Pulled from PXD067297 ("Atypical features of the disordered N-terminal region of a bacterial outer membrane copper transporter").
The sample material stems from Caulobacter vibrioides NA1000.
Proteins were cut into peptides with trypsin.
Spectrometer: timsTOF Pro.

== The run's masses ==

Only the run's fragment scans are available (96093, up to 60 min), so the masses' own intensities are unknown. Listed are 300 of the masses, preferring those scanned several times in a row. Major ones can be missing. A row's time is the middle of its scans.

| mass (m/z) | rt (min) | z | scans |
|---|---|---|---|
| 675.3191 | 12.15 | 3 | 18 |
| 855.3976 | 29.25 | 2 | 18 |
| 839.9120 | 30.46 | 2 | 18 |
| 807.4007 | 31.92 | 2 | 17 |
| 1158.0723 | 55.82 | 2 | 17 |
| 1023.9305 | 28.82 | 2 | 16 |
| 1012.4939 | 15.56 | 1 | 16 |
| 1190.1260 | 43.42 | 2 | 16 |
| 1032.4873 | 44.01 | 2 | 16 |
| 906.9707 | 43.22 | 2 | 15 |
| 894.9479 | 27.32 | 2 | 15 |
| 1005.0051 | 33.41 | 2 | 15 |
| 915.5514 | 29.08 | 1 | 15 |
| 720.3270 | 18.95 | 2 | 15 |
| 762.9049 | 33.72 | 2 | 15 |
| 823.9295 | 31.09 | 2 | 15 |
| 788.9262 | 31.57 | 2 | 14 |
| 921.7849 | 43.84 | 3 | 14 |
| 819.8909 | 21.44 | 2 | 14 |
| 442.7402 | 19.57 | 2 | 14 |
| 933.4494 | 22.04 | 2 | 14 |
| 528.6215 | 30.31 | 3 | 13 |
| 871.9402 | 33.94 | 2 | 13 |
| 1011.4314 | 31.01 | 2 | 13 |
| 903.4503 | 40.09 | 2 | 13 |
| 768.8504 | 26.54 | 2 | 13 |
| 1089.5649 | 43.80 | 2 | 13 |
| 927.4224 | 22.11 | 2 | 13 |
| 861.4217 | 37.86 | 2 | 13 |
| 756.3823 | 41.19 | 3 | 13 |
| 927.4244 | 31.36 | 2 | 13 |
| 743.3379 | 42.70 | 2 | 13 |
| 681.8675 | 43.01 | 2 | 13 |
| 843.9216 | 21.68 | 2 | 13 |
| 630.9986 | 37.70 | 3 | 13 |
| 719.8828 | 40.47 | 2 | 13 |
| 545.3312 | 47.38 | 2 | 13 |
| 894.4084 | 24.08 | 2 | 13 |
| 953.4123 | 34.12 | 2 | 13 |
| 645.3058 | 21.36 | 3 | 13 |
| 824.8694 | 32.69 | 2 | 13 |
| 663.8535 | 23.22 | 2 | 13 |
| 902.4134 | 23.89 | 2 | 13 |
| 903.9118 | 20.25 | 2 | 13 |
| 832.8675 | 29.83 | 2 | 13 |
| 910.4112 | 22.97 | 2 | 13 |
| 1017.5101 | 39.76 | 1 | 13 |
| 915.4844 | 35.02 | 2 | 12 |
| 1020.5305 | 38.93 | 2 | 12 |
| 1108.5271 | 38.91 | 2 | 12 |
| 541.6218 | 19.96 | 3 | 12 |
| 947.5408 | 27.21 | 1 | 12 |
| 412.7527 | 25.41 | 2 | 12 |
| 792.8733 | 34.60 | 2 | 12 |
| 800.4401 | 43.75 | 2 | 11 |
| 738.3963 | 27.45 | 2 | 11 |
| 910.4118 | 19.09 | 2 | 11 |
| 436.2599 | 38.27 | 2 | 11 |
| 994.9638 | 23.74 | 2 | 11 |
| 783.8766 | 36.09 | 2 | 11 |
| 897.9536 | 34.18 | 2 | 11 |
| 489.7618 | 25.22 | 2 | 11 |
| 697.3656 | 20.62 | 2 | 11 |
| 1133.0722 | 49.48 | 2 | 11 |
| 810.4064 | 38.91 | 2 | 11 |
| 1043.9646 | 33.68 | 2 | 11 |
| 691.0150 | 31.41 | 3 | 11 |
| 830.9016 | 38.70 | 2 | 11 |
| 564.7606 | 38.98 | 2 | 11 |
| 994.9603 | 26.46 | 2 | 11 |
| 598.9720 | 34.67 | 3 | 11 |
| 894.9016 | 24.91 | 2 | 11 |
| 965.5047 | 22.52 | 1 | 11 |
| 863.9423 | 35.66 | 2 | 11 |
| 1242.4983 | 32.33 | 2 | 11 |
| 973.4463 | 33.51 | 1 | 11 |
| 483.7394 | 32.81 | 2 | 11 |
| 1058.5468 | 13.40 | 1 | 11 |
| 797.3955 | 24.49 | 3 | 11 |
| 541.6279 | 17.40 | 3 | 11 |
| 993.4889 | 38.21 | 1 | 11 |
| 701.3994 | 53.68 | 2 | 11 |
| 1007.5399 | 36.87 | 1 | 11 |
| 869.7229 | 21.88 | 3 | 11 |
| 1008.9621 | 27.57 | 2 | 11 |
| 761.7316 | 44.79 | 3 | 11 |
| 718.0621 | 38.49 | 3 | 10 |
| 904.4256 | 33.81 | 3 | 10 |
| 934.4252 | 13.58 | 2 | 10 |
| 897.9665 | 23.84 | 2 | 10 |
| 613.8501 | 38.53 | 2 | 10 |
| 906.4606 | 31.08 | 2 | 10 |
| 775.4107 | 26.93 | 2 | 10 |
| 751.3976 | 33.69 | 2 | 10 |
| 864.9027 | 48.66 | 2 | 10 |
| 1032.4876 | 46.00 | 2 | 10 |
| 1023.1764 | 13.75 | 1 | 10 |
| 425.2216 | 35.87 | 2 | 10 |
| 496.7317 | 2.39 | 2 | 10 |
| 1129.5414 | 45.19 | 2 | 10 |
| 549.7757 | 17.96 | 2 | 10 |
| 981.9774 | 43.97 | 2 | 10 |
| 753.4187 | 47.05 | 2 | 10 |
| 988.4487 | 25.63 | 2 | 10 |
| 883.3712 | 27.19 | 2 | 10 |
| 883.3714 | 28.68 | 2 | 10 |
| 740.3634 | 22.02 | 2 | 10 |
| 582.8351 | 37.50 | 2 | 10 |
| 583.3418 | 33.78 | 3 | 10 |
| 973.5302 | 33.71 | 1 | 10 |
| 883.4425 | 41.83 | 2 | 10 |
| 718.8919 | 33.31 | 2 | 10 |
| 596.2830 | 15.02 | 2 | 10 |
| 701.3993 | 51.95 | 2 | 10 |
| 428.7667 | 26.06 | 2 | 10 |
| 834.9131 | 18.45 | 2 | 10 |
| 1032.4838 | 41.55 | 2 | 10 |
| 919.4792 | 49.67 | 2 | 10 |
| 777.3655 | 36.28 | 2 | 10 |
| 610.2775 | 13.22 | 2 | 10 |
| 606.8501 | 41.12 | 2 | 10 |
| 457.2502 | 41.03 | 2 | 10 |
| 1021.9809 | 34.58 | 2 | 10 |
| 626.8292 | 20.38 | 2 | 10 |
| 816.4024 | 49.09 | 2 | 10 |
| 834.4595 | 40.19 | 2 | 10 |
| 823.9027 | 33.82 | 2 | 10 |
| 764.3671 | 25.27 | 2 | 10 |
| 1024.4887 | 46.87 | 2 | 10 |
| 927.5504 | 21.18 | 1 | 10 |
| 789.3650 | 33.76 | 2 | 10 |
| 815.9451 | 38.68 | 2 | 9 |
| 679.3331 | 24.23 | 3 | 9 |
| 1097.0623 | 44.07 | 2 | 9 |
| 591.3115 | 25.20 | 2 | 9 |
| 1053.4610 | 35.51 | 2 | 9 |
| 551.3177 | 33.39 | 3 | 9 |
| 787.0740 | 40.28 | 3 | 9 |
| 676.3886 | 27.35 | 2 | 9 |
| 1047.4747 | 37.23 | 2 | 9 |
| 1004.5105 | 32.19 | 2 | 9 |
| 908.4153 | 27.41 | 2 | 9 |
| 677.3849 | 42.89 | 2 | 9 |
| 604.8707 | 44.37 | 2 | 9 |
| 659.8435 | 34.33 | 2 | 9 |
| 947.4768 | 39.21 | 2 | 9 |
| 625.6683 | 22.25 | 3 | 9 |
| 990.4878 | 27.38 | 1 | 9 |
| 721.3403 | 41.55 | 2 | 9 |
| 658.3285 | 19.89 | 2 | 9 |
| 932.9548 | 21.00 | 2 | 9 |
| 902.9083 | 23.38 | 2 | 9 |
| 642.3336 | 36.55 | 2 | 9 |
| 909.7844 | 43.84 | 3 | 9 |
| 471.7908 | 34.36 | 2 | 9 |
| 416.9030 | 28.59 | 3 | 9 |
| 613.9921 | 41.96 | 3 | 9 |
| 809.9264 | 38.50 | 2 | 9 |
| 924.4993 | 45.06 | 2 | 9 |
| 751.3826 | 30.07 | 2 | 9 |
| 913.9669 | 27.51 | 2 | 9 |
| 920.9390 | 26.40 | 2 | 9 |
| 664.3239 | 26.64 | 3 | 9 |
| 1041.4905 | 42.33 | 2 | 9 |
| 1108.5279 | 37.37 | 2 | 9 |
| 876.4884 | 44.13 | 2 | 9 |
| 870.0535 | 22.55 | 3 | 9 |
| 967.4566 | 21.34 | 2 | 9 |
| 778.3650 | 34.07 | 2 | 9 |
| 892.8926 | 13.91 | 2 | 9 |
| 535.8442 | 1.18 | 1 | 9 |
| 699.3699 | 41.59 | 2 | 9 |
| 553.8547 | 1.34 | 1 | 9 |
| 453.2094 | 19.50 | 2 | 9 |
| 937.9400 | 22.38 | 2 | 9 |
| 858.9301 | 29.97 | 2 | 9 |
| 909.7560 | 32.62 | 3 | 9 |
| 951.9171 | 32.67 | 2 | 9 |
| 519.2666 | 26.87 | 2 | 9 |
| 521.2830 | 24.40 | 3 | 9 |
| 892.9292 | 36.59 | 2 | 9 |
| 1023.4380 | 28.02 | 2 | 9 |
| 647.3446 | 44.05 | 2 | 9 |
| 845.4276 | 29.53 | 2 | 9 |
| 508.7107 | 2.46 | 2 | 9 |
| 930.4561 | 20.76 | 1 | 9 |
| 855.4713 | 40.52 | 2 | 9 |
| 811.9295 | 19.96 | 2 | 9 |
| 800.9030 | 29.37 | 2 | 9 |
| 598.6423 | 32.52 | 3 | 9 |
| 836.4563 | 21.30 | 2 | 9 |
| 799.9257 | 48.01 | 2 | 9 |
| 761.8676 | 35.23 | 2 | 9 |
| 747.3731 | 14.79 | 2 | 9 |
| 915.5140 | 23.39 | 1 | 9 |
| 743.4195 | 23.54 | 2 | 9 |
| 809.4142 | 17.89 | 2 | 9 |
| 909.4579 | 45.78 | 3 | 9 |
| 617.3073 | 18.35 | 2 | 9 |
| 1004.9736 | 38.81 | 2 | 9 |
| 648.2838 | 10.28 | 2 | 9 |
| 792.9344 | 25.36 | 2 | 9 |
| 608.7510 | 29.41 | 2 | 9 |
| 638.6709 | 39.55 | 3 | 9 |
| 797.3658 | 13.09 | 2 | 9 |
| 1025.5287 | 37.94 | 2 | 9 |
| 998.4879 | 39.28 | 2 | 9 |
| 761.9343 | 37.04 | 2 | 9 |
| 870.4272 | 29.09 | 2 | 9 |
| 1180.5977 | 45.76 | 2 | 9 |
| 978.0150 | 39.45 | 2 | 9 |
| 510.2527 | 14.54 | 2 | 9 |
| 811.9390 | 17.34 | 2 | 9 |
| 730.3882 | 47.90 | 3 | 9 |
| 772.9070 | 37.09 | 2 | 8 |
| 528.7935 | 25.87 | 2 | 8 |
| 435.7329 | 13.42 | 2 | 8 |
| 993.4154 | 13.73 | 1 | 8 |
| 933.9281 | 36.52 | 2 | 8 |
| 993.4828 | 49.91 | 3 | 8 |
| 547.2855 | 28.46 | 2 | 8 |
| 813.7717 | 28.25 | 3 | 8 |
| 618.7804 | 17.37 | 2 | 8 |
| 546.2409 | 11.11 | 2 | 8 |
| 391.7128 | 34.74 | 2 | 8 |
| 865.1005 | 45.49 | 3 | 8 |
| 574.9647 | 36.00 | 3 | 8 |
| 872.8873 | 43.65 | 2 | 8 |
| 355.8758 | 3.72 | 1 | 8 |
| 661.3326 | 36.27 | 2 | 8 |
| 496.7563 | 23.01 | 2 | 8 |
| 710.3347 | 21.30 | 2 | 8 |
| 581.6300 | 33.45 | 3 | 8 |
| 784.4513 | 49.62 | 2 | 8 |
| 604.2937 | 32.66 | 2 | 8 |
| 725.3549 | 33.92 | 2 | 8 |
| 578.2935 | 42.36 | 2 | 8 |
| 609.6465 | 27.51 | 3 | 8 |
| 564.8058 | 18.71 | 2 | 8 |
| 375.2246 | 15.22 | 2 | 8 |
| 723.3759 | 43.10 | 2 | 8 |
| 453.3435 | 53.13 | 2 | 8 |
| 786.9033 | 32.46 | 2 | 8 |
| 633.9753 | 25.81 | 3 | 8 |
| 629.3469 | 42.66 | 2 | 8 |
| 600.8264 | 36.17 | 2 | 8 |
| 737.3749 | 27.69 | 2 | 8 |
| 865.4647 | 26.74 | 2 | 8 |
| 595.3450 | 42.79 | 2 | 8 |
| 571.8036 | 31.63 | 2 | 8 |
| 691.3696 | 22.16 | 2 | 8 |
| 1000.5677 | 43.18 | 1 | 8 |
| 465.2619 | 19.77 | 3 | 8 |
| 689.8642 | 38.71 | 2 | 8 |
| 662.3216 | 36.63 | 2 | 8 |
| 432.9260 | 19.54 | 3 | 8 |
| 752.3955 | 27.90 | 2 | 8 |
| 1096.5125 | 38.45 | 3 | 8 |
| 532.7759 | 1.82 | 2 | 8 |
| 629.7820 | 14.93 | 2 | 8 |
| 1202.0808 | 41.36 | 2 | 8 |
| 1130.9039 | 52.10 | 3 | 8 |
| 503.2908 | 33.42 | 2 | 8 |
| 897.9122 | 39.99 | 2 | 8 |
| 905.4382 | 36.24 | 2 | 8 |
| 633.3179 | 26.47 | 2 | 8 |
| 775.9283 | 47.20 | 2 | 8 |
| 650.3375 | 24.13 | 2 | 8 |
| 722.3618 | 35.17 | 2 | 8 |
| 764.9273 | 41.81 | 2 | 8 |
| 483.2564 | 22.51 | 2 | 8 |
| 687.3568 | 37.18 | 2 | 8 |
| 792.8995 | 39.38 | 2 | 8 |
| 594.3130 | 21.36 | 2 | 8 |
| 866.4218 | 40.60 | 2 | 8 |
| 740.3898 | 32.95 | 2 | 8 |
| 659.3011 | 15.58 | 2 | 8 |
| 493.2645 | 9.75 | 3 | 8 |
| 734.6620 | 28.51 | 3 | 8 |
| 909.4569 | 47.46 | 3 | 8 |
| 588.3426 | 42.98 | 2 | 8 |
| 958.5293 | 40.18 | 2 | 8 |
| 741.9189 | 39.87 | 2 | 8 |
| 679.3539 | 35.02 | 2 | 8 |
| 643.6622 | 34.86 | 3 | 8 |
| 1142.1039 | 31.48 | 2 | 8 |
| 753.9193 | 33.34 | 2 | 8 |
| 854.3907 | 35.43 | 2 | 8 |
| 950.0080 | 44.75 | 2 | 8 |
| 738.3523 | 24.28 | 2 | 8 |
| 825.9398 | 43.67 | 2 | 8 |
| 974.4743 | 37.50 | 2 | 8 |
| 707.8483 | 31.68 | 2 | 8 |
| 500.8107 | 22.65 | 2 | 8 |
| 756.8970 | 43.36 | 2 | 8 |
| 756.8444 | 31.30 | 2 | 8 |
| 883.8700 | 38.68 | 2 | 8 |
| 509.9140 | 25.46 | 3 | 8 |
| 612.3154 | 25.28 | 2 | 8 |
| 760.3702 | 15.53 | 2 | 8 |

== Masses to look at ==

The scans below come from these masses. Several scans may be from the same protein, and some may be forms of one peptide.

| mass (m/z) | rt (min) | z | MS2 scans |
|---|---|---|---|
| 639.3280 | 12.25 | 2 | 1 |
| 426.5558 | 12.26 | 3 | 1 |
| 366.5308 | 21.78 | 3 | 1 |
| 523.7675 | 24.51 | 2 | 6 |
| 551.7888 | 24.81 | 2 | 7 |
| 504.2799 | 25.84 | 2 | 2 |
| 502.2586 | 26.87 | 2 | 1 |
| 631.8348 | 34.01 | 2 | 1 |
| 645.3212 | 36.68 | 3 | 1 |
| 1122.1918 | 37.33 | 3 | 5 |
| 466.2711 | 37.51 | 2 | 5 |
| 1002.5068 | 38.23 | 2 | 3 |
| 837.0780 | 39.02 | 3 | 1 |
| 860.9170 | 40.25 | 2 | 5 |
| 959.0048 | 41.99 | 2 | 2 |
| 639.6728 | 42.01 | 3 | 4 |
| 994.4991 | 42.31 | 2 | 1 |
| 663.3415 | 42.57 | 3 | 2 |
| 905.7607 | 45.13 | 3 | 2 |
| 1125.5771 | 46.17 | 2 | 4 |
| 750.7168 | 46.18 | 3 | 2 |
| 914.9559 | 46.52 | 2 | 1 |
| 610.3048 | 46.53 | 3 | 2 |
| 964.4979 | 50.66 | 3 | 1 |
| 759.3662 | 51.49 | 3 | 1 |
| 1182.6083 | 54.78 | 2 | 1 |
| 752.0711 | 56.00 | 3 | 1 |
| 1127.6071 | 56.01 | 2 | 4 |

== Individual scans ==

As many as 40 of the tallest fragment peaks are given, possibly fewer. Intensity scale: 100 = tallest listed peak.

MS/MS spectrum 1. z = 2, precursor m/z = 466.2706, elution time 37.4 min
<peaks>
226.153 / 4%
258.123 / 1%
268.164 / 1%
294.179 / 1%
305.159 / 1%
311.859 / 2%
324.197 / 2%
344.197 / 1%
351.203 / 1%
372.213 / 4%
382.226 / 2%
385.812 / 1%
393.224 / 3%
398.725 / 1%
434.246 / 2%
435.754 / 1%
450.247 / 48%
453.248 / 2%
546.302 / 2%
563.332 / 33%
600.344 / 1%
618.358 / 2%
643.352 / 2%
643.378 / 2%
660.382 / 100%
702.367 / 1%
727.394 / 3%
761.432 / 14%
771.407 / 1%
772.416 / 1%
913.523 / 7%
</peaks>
Assignments: y3 at 393.224; y4 at 450.247; y5 at 563.332; y6 at 660.382; y7 at 761.432; y2-17 at 305.159; y5-17 at 546.302; y6-17 at 643.352; y7-18^2 at 372.213; b4-18 at 351.203; int. PLG at 268.164
Match: GLTPLGAFR
How sure: 0.99

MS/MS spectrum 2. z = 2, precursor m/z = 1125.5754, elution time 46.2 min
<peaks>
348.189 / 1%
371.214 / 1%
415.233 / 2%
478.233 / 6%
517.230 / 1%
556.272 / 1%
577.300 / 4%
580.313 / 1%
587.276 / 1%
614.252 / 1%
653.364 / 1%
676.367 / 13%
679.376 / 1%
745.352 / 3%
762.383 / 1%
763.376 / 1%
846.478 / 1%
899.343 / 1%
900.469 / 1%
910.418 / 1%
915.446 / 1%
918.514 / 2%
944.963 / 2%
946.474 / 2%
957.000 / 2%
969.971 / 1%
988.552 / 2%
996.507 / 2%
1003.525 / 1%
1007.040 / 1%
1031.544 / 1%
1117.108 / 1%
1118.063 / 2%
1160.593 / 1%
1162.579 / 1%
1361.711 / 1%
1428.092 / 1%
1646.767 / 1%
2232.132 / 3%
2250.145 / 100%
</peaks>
Assignments: y4 at 478.233; y5 at 577.300; y6 at 676.367; y8 at 846.478; y10 at 988.552; y12 at 1160.593; y20^2 at 944.963; b8 at 762.383; b10 at 1003.525; y9-17 at 900.469; b4-18 at 415.233; b6-17 at 587.276; b8-17 at 745.352; p at 2250.145
Match: FITAGNASQLSDGAAAVVVMEAK
How sure: 0.90

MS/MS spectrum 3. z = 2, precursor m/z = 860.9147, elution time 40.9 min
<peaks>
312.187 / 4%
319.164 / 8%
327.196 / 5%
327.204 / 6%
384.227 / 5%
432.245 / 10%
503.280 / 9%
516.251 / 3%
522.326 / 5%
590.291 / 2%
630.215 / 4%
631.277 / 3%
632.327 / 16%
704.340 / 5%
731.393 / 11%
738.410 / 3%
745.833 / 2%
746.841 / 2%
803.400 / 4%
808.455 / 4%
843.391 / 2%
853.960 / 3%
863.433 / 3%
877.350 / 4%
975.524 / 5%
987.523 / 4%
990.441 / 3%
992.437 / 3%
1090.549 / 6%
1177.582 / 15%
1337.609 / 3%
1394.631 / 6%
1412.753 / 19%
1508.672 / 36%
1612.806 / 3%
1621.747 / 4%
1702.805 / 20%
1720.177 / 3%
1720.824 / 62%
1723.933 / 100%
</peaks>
Assignments: y3 at 319.164; y4 at 432.245; y5 at 503.280; y6 at 632.327; y7 at 731.393; y9 at 975.524; y10 at 1090.549; y11 at 1177.582; y12 at 1337.609; y13 at 1394.631; y14 at 1508.672; y15 at 1621.747; b3 at 327.204; b4 at 384.227; b9 at 990.441; y14-18^2 at 745.833; p at 1720.824
Match: VINGC(+57.02)SDLMVEALGDK
How sure: 0.99

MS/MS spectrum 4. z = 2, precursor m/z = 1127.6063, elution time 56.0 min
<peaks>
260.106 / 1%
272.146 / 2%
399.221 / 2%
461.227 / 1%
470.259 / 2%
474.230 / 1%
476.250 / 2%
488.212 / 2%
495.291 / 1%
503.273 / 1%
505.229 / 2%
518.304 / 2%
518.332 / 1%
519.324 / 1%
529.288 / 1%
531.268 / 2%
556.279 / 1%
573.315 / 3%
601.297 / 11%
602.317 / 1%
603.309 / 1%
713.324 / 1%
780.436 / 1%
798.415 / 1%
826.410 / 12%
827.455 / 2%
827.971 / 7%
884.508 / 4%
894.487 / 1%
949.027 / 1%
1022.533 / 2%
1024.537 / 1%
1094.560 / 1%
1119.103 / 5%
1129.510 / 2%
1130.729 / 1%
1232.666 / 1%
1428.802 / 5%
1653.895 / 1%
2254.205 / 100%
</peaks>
Assignments: y4 at 518.304; y6 at 780.436; y7 at 894.487; y11 at 1232.666; y13 at 1428.802; y15 at 1653.895; y15^2 at 827.455; b3 at 260.106; b5 at 488.212; b6 at 601.297; b8 at 826.410; b10 at 1022.533; a8 at 798.415; p-17^2 at 1119.103; p at 2254.205; int. GVEL at 399.221; int. NYVP at 474.230
Match: AMGVELPQPVAPVANYVPFVR
How sure: 0.90

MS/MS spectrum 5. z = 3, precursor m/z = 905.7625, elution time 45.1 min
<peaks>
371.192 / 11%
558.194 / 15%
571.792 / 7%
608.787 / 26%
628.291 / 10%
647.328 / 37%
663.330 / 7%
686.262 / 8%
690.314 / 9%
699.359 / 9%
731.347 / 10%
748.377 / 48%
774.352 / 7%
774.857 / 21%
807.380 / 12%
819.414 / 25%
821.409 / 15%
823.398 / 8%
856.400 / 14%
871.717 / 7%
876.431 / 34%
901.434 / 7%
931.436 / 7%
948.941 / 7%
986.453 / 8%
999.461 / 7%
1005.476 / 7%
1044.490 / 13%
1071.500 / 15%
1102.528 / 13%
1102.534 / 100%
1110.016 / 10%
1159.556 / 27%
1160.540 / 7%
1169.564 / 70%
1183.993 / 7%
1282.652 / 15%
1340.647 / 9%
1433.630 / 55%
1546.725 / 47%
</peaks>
Assignments: y6 at 647.328; y7 at 748.377; y8 at 819.414; y9 at 876.431; y10 at 1005.476; y11 at 1102.528; y12 at 1159.556; y13^2 at 608.787; y15 at 1433.630; y16 at 1546.725; y17^2 at 823.398; y21^2 at 1044.490; b4 at 371.192; b7 at 628.291; b9 at 856.400; b12 at 1169.564; b13 at 1282.652; y7-17 at 731.347; y20-17^2 at 986.453
Match: AGLEGAEVEDVVLGC(+57.02)GGPEGATGMNVAR
How sure: 0.99

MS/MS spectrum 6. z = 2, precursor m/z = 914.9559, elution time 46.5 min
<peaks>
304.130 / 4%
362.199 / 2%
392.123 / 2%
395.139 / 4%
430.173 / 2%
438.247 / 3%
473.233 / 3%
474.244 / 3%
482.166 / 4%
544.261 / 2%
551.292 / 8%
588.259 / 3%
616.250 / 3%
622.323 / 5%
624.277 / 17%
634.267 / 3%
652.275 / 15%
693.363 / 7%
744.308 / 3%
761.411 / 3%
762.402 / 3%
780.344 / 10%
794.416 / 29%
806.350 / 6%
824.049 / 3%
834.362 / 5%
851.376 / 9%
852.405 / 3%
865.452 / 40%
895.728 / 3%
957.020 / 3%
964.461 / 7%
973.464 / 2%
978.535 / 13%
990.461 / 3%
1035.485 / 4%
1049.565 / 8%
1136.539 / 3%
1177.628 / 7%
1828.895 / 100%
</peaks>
Assignments: y4 at 551.292; y5 at 622.323; y6 at 693.363; y7 at 794.416; y8 at 865.452; y9 at 978.535; y10 at 1049.565; y11 at 1177.628; y15^2 at 761.411; b3 at 395.139; b4 at 482.166; b6 at 652.275; b7 at 780.344; b8 at 851.376; b9 at 964.461; b10 at 1035.485; b11 at 1136.539; b6-18 at 634.267; b8-17 at 834.362; a6 at 624.277; p at 1828.895; int. C(+57.02)SSG at 392.123
Match: FC(+57.02)SSGLQAIATAANYVR
How sure: 0.99

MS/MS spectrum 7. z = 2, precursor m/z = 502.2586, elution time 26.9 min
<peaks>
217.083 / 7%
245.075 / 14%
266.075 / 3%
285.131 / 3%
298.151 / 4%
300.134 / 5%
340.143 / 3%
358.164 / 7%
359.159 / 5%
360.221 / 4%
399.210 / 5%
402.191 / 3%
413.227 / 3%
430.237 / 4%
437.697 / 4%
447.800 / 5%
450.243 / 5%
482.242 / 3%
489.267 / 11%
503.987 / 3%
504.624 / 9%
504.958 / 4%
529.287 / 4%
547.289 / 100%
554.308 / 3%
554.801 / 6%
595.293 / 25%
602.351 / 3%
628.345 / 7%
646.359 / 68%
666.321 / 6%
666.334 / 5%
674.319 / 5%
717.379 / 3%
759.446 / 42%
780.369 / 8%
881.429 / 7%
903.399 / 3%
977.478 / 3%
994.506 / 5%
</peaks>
Assignments: y4 at 450.243; y5 at 547.289; y6 at 646.359; y7 at 759.446; b2 at 245.075; b3 at 358.164; y5-18 at 529.287; y6-18 at 628.345; a2 at 217.083; int. VPMA at 399.210
Match: DEIVPMATK
How sure: 0.99

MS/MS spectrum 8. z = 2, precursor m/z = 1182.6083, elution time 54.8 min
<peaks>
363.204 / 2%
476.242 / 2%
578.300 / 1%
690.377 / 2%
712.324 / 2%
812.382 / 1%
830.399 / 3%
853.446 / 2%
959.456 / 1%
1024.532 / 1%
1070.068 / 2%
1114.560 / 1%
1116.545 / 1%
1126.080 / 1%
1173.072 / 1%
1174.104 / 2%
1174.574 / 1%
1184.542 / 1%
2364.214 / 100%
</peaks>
Assignments: y4 at 476.242; y6 at 690.377; y7 at 853.446; b9 at 830.399; b13 at 1114.560; b8-17 at 712.324; b9-18 at 812.382; p-17^2 at 1174.104; p at 2364.214
Match: NNTGTGALTGAGVGAVLGYLTNTNK
How sure: 0.60

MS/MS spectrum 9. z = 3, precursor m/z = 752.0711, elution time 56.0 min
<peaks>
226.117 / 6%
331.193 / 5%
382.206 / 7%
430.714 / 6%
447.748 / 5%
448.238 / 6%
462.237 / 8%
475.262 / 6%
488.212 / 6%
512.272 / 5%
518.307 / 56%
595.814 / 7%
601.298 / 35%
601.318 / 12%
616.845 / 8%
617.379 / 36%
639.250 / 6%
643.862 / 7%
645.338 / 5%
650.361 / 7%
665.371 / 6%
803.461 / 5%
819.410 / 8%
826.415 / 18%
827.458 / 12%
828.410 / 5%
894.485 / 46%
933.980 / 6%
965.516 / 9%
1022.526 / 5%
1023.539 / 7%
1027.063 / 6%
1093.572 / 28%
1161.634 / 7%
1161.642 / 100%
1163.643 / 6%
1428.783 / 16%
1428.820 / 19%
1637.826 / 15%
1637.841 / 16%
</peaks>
Same neutral mass as scan 4, in a different charge state and at about the same time. The peaks in common include that scan's b5, b6, b8, b10, y4, y7, y13 and y15^2.
Assignments: y4 at 518.307; y5 at 617.379; y7 at 894.485; y7^2 at 447.748; y8 at 965.516; y10 at 1161.642; y11^2 at 616.845; y13 at 1428.783; y15^2 at 827.458; b5 at 488.212; b6 at 601.298; b8 at 826.415; b10 at 1022.526; b11 at 1093.572; b16 at 1637.841; y6-17^2 at 382.206; int. PQ at 226.117
Match: AMGVELPQPVAPVANYVPFVR
How sure: 0.90

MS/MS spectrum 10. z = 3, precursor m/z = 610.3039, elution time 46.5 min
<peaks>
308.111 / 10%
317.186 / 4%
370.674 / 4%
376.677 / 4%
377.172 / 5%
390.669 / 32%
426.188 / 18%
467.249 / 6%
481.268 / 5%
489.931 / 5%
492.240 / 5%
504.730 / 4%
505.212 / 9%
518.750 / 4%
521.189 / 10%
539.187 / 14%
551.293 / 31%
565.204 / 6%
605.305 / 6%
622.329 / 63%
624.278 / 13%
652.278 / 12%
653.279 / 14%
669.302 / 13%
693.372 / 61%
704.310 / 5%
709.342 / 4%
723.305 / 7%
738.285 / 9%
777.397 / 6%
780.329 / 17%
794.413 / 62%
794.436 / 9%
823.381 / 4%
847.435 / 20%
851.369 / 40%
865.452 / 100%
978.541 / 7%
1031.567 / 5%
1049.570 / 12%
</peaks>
Same neutral mass as scan 6, at another charge and at about the same time. The peaks in common include that scan's b8, y4, y5, y6, y7, y8, y9 and y10.
Assignments: y4 at 551.293; y5 at 622.329; y6 at 693.372; y7 at 794.413; y8 at 865.452; y9 at 978.541; y10 at 1049.570; b2 at 308.111; b5 at 539.187; b6 at 652.278; b7 at 780.329; b8 at 851.369; y5-17 at 605.305; y7-17 at 777.397; y8-18 at 847.435; y9-17^2 at 481.268; y10-18 at 1031.567; b5-18 at 521.189; a6 at 624.278
Match: FC(+57.02)SSGLQAIATAANYVR
How sure: 0.99

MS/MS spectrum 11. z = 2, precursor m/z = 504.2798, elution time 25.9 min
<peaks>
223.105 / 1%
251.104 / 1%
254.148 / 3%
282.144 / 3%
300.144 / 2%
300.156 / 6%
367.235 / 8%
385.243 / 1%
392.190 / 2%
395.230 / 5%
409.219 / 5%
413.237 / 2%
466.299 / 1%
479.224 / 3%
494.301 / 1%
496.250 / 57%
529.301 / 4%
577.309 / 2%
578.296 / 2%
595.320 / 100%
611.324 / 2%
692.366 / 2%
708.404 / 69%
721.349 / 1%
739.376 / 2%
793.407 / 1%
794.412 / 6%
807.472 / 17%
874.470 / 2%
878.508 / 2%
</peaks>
Assignments: y3 at 409.219; y4 at 496.250; y5 at 595.320; y6 at 708.404; y7 at 807.472; y8 at 878.508; b3 at 300.156; b4 at 413.237; y3-17 at 392.190; y4-17 at 479.224; y5-18 at 577.309; y5-17 at 578.296; b3-18 at 282.144; b4-18 at 395.230; b5-18 at 494.301; a4 at 385.243; int. SY at 251.104
Match: EAVIVSYAR
How sure: 0.99

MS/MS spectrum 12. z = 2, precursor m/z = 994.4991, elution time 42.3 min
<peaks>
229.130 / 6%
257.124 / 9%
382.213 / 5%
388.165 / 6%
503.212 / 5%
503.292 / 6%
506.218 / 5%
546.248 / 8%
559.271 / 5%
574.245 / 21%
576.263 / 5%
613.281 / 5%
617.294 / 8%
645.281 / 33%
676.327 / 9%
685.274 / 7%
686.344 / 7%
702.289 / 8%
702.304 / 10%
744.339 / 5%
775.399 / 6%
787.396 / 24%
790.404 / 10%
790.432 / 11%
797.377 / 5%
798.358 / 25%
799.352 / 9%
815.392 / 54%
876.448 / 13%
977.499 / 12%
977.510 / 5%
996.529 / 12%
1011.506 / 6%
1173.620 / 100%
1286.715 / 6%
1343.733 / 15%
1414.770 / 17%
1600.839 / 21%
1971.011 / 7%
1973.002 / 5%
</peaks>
Assignments: y4 at 503.292; y7 at 775.399; y8 at 876.448; y9 at 977.499; y11 at 1173.620; y12 at 1286.715; y13 at 1343.733; y14 at 1414.770; y15 at 1600.839; b3 at 257.124; b4 at 388.165; b5 at 574.245; b6 at 645.281; b7 at 702.304; b8 at 815.392; b10 at 1011.506; b7-17 at 685.274; b8-18 at 797.377; b8-17 at 798.358; a3 at 229.130; a5 at 546.248; a8 at 787.396
Match: NAAMWAGLPVTTSGQTINR
How sure: 0.99

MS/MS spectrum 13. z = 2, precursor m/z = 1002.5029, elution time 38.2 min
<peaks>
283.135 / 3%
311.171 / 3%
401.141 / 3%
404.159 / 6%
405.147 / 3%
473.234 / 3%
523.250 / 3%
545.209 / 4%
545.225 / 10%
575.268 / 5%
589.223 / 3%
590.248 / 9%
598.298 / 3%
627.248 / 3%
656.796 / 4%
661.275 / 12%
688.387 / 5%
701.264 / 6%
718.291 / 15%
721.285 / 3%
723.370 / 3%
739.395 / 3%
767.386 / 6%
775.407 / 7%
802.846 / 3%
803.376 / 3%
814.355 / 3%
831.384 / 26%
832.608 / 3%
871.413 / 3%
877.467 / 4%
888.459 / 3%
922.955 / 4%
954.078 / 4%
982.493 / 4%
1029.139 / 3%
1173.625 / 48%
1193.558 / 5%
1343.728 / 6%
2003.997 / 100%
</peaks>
Compared with scan 12, the neutral mass is about 16.01 Da heavier. Shared peaks include that scan's y7, y11 and y13. Moved by the same mass: scan 12's b5 to 590.248, b6 to 661.275, b8 to 831.384.
Assignments: y6 at 688.387; y7 at 775.407; y11 at 1173.625; y13 at 1343.728; b4 at 404.159; b5 at 590.248; b6 at 661.275; b7 at 718.291; b8 at 831.384; b7-17 at 701.264; b8-64 at 767.386; b8-17 at 814.355; p at 2003.997
Match: NAAM(+15.99)WAGLPVTTSGQTINR
How sure: 0.90

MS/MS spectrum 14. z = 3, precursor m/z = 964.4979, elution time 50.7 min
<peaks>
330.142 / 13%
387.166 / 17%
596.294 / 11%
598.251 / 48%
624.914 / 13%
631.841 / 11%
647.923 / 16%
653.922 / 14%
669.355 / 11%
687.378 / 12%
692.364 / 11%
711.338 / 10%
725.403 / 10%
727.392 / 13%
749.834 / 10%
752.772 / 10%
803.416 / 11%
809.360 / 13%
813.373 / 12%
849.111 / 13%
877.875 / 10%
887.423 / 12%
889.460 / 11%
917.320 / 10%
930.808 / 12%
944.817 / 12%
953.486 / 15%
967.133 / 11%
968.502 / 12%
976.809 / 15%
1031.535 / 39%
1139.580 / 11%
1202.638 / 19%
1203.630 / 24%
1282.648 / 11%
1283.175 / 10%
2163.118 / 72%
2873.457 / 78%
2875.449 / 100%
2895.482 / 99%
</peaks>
Assignments: y8 at 889.460; y21^2 at 1031.535; y22 at 2163.118; y25^2 at 1202.638; b3 at 330.142; b4 at 387.166; b10 at 887.423; b8-18 at 711.338; b9-17 at 813.373
Match: NNTGTGALTGAGVGAVLGYLTNTNKGEQGR
How sure: 0.60

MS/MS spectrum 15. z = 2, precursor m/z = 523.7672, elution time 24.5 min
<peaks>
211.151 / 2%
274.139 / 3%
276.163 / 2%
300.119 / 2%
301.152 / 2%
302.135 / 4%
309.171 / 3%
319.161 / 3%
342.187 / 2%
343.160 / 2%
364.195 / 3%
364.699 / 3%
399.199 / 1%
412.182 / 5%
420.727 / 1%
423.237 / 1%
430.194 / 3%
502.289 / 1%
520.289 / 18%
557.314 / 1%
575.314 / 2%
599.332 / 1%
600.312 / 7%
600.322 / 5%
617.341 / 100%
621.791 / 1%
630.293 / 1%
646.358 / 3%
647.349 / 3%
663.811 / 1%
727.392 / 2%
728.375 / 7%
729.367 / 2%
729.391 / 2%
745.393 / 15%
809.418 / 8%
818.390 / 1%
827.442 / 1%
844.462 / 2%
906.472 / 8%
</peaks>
Assignments: y2 at 276.163; y3 at 423.237; y4 at 520.289; y5 at 617.341; y5^2 at 309.171; y6 at 745.393; y7 at 844.462; b3 at 302.135; b4 at 430.194; y5-18 at 599.332; y5-17 at 600.312; y6-18 at 727.392; y6-17 at 728.375; y6-18^2 at 364.195; y7-17 at 827.442; b4-18 at 412.182; a3 at 274.139; int. DVQ at 343.160
Match: SDVQPPFTR
How sure: 0.99

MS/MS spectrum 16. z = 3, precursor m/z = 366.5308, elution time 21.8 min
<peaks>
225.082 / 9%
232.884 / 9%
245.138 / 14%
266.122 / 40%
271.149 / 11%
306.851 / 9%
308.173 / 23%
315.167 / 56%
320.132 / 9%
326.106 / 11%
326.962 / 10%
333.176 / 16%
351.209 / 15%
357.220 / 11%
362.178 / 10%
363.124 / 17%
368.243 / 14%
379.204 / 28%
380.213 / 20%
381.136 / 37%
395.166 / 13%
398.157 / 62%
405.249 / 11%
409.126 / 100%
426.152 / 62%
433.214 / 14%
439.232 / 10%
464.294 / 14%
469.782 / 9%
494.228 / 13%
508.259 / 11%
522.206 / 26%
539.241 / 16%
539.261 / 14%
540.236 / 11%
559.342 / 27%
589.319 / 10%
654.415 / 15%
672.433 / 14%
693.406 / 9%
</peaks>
Assignments: y3 at 333.176; y5 at 559.342; y6 at 672.433; y7^2 at 405.249; b4 at 426.152; b5 at 539.241; y3-18 at 315.167; y6-18 at 654.415; a4 at 398.157; int. GHL at 308.173
Match: C(+57.02)AGHLLLEGK
How sure: 0.90

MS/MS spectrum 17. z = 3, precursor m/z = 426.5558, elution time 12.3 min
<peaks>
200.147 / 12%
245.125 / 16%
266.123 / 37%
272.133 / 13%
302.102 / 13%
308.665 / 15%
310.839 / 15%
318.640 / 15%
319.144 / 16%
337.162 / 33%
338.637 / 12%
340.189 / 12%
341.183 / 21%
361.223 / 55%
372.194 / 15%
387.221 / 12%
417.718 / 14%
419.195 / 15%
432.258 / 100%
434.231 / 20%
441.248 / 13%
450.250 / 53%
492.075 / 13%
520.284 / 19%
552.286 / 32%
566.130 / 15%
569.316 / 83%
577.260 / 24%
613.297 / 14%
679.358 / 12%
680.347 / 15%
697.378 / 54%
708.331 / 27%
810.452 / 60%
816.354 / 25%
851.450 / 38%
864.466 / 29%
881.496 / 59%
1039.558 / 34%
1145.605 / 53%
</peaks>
Assignments: y3 at 361.223; y4 at 432.258; y5 at 569.316; y6 at 697.378; y7 at 810.452; y8 at 881.496; y8^2 at 441.248; y2-17 at 245.125; y5-17 at 552.286; y6-18 at 679.358; y6-17 at 680.347; y6-18^2 at 340.189; y8-17 at 864.466; int. QH at 266.123; int. QHA at 337.162
Match: MAGHAIQHAVSR
How sure: 0.99

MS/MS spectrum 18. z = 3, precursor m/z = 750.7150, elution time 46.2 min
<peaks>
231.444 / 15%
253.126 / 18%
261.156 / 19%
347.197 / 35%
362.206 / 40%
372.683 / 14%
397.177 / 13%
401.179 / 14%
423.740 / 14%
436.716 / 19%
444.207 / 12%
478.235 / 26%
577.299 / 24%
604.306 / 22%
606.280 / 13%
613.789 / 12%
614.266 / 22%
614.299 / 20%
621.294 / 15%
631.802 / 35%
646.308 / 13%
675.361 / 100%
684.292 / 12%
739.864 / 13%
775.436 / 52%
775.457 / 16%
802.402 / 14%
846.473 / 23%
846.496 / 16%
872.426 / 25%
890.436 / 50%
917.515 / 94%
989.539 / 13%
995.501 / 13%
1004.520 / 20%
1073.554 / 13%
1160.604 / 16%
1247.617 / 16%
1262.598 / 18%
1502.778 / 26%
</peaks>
The same neutral mass as scan 2, in a different charge state and at about the same time. The peaks in common include that scan's y4, y5, y8 and y12.
Assignments: y3 at 347.197; y4 at 478.235; y5 at 577.299; y7 at 775.436; y8 at 846.473; y8^2 at 423.740; y9 at 917.515; y12 at 1160.604; y13 at 1247.617; y21^2 at 995.501; b2 at 261.156; b3 at 362.206; b6 at 604.306; b9 at 890.436; b13 at 1262.598; b9-18 at 872.426; int. NASQ at 401.179; int. QLSD at 444.207
Match: FITAGNASQLSDGAAAVVVMEAK
How sure: 0.99

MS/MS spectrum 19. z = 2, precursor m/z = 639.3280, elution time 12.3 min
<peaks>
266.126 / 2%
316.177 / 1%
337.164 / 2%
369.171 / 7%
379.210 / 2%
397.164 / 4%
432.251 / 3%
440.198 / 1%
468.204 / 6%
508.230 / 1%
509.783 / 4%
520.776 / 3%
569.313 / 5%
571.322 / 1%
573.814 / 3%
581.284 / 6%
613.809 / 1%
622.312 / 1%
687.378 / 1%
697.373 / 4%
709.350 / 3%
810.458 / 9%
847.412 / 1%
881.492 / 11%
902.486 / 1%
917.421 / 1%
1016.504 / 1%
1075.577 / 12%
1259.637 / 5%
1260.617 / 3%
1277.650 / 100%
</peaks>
Same neutral mass as scan 17, at another charge and at about the same time. Recurring here: that scan's y4, y5, y6, y7 and y8.
Assignments: y4 at 432.251; y5 at 569.313; y6 at 697.373; y7 at 810.458; y8 at 881.492; y9^2 at 509.783; y10 at 1075.577; y11^2 at 573.814; b4 at 397.164; b5 at 468.204; b6 at 581.284; b7 at 709.350; b10 at 1016.504; a4 at 369.171; p at 1277.650; int. AGH at 266.126; int. QHA at 337.164; int. IQH at 379.210
Match: MAGHAIQHAVSR
How sure: 0.99

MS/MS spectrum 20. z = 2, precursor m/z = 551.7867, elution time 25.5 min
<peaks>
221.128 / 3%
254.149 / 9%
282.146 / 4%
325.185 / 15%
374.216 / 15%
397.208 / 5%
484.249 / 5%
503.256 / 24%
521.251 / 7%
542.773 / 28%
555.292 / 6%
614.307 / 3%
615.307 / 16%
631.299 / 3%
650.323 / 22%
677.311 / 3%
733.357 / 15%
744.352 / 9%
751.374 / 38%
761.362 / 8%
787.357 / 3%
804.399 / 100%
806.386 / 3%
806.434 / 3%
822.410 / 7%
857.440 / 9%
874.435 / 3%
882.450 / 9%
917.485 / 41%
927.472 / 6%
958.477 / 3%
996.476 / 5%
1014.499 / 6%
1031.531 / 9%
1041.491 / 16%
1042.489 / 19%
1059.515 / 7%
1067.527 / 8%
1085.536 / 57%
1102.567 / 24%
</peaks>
Assignments: y3 at 374.216; y4 at 503.256; y8 at 1031.531; y8-17 at 1014.499; p-18^2 at 542.773; p at 1102.567
Match: ARRESEAQR
How sure: 0.65

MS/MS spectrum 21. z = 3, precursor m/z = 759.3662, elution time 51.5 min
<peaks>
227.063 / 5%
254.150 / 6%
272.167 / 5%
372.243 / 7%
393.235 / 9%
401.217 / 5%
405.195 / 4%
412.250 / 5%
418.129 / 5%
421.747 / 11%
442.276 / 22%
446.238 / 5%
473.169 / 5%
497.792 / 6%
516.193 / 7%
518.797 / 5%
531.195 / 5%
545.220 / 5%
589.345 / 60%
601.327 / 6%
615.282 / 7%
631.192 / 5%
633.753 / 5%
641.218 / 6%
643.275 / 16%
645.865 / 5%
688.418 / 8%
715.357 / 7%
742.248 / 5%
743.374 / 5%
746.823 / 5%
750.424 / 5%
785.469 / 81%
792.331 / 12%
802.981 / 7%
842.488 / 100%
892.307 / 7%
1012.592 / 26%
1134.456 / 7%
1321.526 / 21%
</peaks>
Assignments: y2 at 272.167; y4 at 442.276; y5 at 589.345; y6 at 688.418; y7 at 785.469; y7^2 at 393.235; y8 at 842.488; y8^2 at 421.747; y10 at 1012.592; b5 at 446.238; b8 at 792.331; b13 at 1321.526; int. GPV at 254.150; int. GPVF at 401.217; int. PDEM at 473.169; int. PDEMGI at 643.275
Match: GFAVAGC(+57.02)EPDEMGIGPVFAVPR
How sure: 0.90

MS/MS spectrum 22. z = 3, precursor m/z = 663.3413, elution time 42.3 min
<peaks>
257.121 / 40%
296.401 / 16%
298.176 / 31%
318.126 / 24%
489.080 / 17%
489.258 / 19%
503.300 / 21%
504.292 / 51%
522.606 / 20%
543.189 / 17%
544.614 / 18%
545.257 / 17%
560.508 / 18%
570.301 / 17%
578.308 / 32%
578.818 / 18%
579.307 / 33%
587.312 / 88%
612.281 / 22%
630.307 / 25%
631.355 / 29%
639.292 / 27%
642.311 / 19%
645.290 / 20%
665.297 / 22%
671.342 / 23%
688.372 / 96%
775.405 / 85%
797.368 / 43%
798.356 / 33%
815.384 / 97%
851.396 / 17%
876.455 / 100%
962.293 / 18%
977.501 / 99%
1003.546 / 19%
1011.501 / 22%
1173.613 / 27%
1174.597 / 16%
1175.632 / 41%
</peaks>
The same neutral mass as scan 12, at another charge and at about the same time. The peaks in common include scan 12's b6, b8, b10, y4, y7, y8, y9 and y11.
Assignments: y4 at 503.300; y5 at 631.355; y6 at 688.372; y7 at 775.405; y8 at 876.455; y9 at 977.501; y9^2 at 489.258; y11 at 1173.613; y11^2 at 587.312; b3 at 257.121; b6 at 645.290; b8 at 815.384; b10 at 1011.501; y6-17 at 671.342; y11-18^2 at 578.308; b8-18 at 797.368; b8-17 at 798.356; int. PVT at 298.176; int. MW at 318.126
Match: NAAMWAGLPVTTSGQTINR
How sure: 0.99

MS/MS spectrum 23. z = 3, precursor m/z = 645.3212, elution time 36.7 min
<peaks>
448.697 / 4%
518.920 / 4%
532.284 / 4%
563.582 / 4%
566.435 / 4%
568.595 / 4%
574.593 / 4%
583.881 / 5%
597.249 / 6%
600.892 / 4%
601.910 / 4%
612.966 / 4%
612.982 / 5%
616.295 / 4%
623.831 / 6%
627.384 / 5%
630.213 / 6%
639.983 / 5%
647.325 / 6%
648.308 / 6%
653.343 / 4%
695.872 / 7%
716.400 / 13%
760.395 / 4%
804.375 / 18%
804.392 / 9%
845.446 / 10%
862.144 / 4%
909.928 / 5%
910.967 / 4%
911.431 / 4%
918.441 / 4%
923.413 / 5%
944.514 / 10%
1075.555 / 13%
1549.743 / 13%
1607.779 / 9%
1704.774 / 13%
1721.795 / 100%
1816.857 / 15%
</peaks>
Against scan 3, the neutral mass is about 213.13 Da heavier. Moved by the same mass: that scan's y3 to 532.284 (y5 here), y5 to 716.400 (y7 here), y6 to 845.446 (y8 here), y7 to 944.514 (y9 here), y14 to 1721.795 (y16 here).
Assignments: y5 at 532.284; y7 at 716.400; y8 at 845.446; y9 at 944.514; y10 at 1075.555; y15^2 at 804.375; y16 at 1721.795; y16-17 at 1704.774; y17-18 at 1816.857
Match: VINGC(+57.02)SDLMVEALGDKGR
How sure: 0.90

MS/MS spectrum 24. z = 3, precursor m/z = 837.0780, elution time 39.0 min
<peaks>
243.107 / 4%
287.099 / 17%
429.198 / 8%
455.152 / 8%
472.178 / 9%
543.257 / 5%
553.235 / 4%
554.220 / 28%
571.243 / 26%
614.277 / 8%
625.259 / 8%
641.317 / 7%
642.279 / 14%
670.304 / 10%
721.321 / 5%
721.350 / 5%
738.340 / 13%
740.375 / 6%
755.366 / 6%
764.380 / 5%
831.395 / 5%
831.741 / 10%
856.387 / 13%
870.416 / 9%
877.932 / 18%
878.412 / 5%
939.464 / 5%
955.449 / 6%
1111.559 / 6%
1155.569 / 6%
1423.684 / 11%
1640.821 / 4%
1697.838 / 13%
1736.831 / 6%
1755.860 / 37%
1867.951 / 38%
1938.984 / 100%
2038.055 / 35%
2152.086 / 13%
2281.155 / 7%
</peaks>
Assignments: y5 at 614.277; y8 at 856.387; y9 at 955.449; y11 at 1155.569; y16 at 1640.821; y17 at 1697.838; y18^2 at 877.932; y19 at 1867.951; y20 at 1938.984; y21 at 2038.055; y22 at 2152.086; b3 at 287.099; b5 at 472.178; b6 at 571.243; b7 at 642.279; b8 at 755.366; y18-18 at 1736.831; b5-17 at 455.152; b6-18 at 553.235; b6-17 at 554.220; b7-17 at 625.259; b8-17 at 738.340; b16-18 at 1423.684; p-17^3 at 831.395; int. GAN at 243.107
Match: NDGANVAIGGGVESISLVNAGGHMNR
How sure: 0.90

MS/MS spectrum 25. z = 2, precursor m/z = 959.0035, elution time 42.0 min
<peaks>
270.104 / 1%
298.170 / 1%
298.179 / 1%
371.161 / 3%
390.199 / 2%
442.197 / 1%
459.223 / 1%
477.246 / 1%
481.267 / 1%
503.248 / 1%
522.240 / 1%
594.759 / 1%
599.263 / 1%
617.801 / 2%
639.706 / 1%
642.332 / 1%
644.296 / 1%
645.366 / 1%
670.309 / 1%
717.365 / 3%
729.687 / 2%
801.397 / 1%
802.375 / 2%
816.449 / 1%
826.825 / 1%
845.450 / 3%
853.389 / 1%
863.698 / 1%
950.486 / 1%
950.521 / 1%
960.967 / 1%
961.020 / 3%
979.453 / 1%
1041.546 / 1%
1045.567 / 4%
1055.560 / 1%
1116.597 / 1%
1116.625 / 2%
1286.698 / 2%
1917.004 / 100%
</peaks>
Assignments: y4 at 390.199; y7 at 717.365; y8 at 845.450; y10 at 1045.567; y11 at 1116.597; y13 at 1286.698; b8 at 801.397; b3-18 at 270.104; b4-18 at 371.161; b7-18 at 670.309; p-17^2 at 950.486; p at 1917.004
Match: ADTTLEGLASLKPVMGEGK
How sure: 0.90

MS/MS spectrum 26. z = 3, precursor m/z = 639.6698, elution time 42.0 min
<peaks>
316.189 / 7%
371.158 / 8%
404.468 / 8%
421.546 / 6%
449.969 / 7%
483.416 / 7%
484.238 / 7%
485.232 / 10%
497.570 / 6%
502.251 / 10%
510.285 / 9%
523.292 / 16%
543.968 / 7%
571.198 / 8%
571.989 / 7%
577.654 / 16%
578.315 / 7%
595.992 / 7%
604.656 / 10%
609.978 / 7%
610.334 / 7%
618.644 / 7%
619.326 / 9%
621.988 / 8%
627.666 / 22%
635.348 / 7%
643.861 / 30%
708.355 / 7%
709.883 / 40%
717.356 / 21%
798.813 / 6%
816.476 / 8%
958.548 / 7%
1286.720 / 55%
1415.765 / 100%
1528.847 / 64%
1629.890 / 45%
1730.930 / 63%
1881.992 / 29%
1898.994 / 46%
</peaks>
Assignments: y7 at 717.356; y9 at 958.548; y10^2 at 523.292; y13 at 1286.720; y13^2 at 643.861; y14 at 1415.765; y15 at 1528.847; y16 at 1629.890; y16^3 at 543.968; y17 at 1730.930; y17^3 at 577.654; b5 at 502.251; y13-17^2 at 635.348; b4-18 at 371.158; b5-18 at 484.238; int. TTL at 316.189
Match: ADTTLEGLASLKPVMGEGK
How sure: 0.90

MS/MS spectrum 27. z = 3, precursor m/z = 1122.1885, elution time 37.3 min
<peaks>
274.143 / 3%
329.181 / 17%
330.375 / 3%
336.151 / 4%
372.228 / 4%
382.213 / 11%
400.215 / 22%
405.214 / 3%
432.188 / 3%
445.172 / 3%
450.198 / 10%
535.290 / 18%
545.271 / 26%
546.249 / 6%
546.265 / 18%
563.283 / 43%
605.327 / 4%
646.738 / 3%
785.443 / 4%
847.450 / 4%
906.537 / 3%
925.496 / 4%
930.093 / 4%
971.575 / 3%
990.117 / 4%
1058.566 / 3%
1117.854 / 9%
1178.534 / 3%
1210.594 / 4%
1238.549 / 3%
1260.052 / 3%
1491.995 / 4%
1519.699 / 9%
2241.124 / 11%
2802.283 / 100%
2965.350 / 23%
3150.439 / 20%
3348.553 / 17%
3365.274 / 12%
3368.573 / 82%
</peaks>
Assignments: y5 at 605.327; y23^2 at 1238.549; y26 at 2802.283; y27 at 2965.350; y29 at 3150.439; b3 at 329.181; b4 at 400.215; b5 at 563.283; b4-18 at 382.213; b5-18 at 545.271; b5-17 at 546.249; a5 at 535.290
Match: TLNAYPQTTIDVVGHADSSGPDDYNQTLSER
How sure: 0.60

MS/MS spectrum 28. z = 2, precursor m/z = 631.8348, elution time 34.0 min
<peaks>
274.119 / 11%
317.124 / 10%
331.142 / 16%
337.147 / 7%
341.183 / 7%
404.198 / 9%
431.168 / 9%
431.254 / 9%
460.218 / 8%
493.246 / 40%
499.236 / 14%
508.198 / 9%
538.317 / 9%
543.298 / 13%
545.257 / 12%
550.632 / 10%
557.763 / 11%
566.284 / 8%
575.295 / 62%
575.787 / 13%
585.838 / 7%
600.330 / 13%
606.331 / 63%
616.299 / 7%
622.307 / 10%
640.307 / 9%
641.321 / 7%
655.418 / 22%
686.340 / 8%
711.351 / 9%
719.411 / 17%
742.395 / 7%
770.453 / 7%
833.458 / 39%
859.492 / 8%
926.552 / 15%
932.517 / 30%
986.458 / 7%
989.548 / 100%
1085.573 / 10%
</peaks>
Assignments: y4 at 493.246; y5 at 606.331; y6 at 719.411; y7 at 833.458; y8 at 932.517; y9 at 989.548; y10^2 at 575.295; b2 at 274.119; b3 at 331.142; y3-18 at 404.198; y6-64 at 655.418; y10-64 at 1085.573; y10-64^2 at 543.298; b6-17 at 640.307
Match: LC(+57.02)GVNLLAQM(+15.99)K
How sure: 0.99

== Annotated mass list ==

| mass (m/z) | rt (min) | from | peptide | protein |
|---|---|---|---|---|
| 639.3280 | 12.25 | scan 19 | MAGHAIQHAVSR | acetyl-CoA C-acyltransferase (A0A0H3CFB3) |
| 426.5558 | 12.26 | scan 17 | MAGHAIQHAVSR | acetyl-CoA C-acyltransferase (A0A0H3CFB3) |
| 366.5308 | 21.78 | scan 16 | C(+57.02)AGHLLLEGK | acetyl-CoA C-acyltransferase (A0A0H3CFB3) |
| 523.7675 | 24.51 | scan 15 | SDVQPPFTR | Outer membrane protein (A0A0H3C5D4) |
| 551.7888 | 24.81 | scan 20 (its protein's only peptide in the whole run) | ARRESEAQR (uncertain) | Methyl-accepting chemotaxis protein (A0A258D7U1), if the peptide is right (rests on one peptide) |
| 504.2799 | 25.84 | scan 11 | EAVIVSYAR | acetyl-CoA C-acyltransferase (A0A0H3CFB3) |
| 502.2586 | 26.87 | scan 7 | DEIVPMATK | acetyl-CoA C-acyltransferase (A0A0H3CFB3) |
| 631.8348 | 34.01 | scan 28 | LC(+57.02)GVNLLAQM(+15.99)K | Endoribonuclease L-PSP (A0A0H3CA66) |
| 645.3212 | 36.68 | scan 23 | VINGC(+57.02)SDLMVEALGDKGR | Endoribonuclease L-PSP (A0A0H3CA66) |
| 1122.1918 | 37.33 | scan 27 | TLNAYPQTTIDVVGHADSSGPDDYNQTLSER (uncertain) | Outer membrane protein (A0A0H3C5D4), if the peptide is right |
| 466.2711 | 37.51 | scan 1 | GLTPLGAFR | acetyl-CoA C-acyltransferase (A0A0H3CFB3) |
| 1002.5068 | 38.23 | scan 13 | NAAM(+15.99)WAGLPVTTSGQTINR | acetyl-CoA C-acyltransferase (A0A0H3CFB3) |
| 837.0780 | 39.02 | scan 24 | NDGANVAIGGGVESISLVNAGGHMNR | acetyl-CoA C-acyltransferase (A0A0H3CFB3) |
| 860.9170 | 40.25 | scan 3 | VINGC(+57.02)SDLMVEALGDK | Endoribonuclease L-PSP (A0A0H3CA66) |
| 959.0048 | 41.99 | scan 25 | ADTTLEGLASLKPVMGEGK | acetyl-CoA C-acyltransferase (A0A0H3CFB3) |
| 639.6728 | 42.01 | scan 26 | ADTTLEGLASLKPVMGEGK | acetyl-CoA C-acyltransferase (A0A0H3CFB3) |
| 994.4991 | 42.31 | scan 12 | NAAMWAGLPVTTSGQTINR | acetyl-CoA C-acyltransferase (A0A0H3CFB3) |
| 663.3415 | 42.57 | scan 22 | NAAMWAGLPVTTSGQTINR | acetyl-CoA C-acyltransferase (A0A0H3CFB3) |
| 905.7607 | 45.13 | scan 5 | AGLEGAEVEDVVLGC(+57.02)GGPEGATGMNVAR | acetyl-CoA C-acyltransferase (A0A0H3CFB3) |
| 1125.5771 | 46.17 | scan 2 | FITAGNASQLSDGAAAVVVMEAK | acetyl-CoA C-acyltransferase (A0A0H3CFB3) |
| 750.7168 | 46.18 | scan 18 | FITAGNASQLSDGAAAVVVMEAK | acetyl-CoA C-acyltransferase (A0A0H3CFB3) |
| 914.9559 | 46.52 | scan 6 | FC(+57.02)SSGLQAIATAANYVR | acetyl-CoA C-acyltransferase (A0A0H3CFB3) |
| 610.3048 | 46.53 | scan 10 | FC(+57.02)SSGLQAIATAANYVR | acetyl-CoA C-acyltransferase (A0A0H3CFB3) |
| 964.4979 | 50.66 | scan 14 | NNTGTGALTGAGVGAVLGYLTNTNKGEQGR (uncertain) | Outer membrane protein (A0A0H3C5D4), if the peptide is right |
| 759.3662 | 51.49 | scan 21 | GFAVAGC(+57.02)EPDEMGIGPVFAVPR | acetyl-CoA C-acyltransferase (A0A0H3CFB3) |
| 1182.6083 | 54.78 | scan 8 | NNTGTGALTGAGVGAVLGYLTNTNK (uncertain) | Outer membrane protein (A0A0H3C5D4), if the peptide is right |
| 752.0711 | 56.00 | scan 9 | AMGVELPQPVAPVANYVPFVR | Endoribonuclease L-PSP (A0A0H3CA66) |
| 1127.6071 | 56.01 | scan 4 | AMGVELPQPVAPVANYVPFVR | Endoribonuclease L-PSP (A0A0H3CA66) |

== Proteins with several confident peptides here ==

- Scans 1, 2, 5, 6, 7, 10, 11, 12, 13, 16, 17, 18, 19, 21, 22, 24, 25 and 26: 12 peptides of acetyl-CoA C-acyltransferase (CCNA_03575, A0A0H3CFB3). These scans cover residues 3-11, 30-131, 190-198, 224-265, 271-301 and 360-369 of its 395 residues.
- Scans 3, 4, 9, 23 and 28: 4 peptides of Endoribonuclease L-PSP (CCNA_02241, A0A0H3CA66). These scans cover residues 12-32, 70-80 and 112-129 of its 155 residues.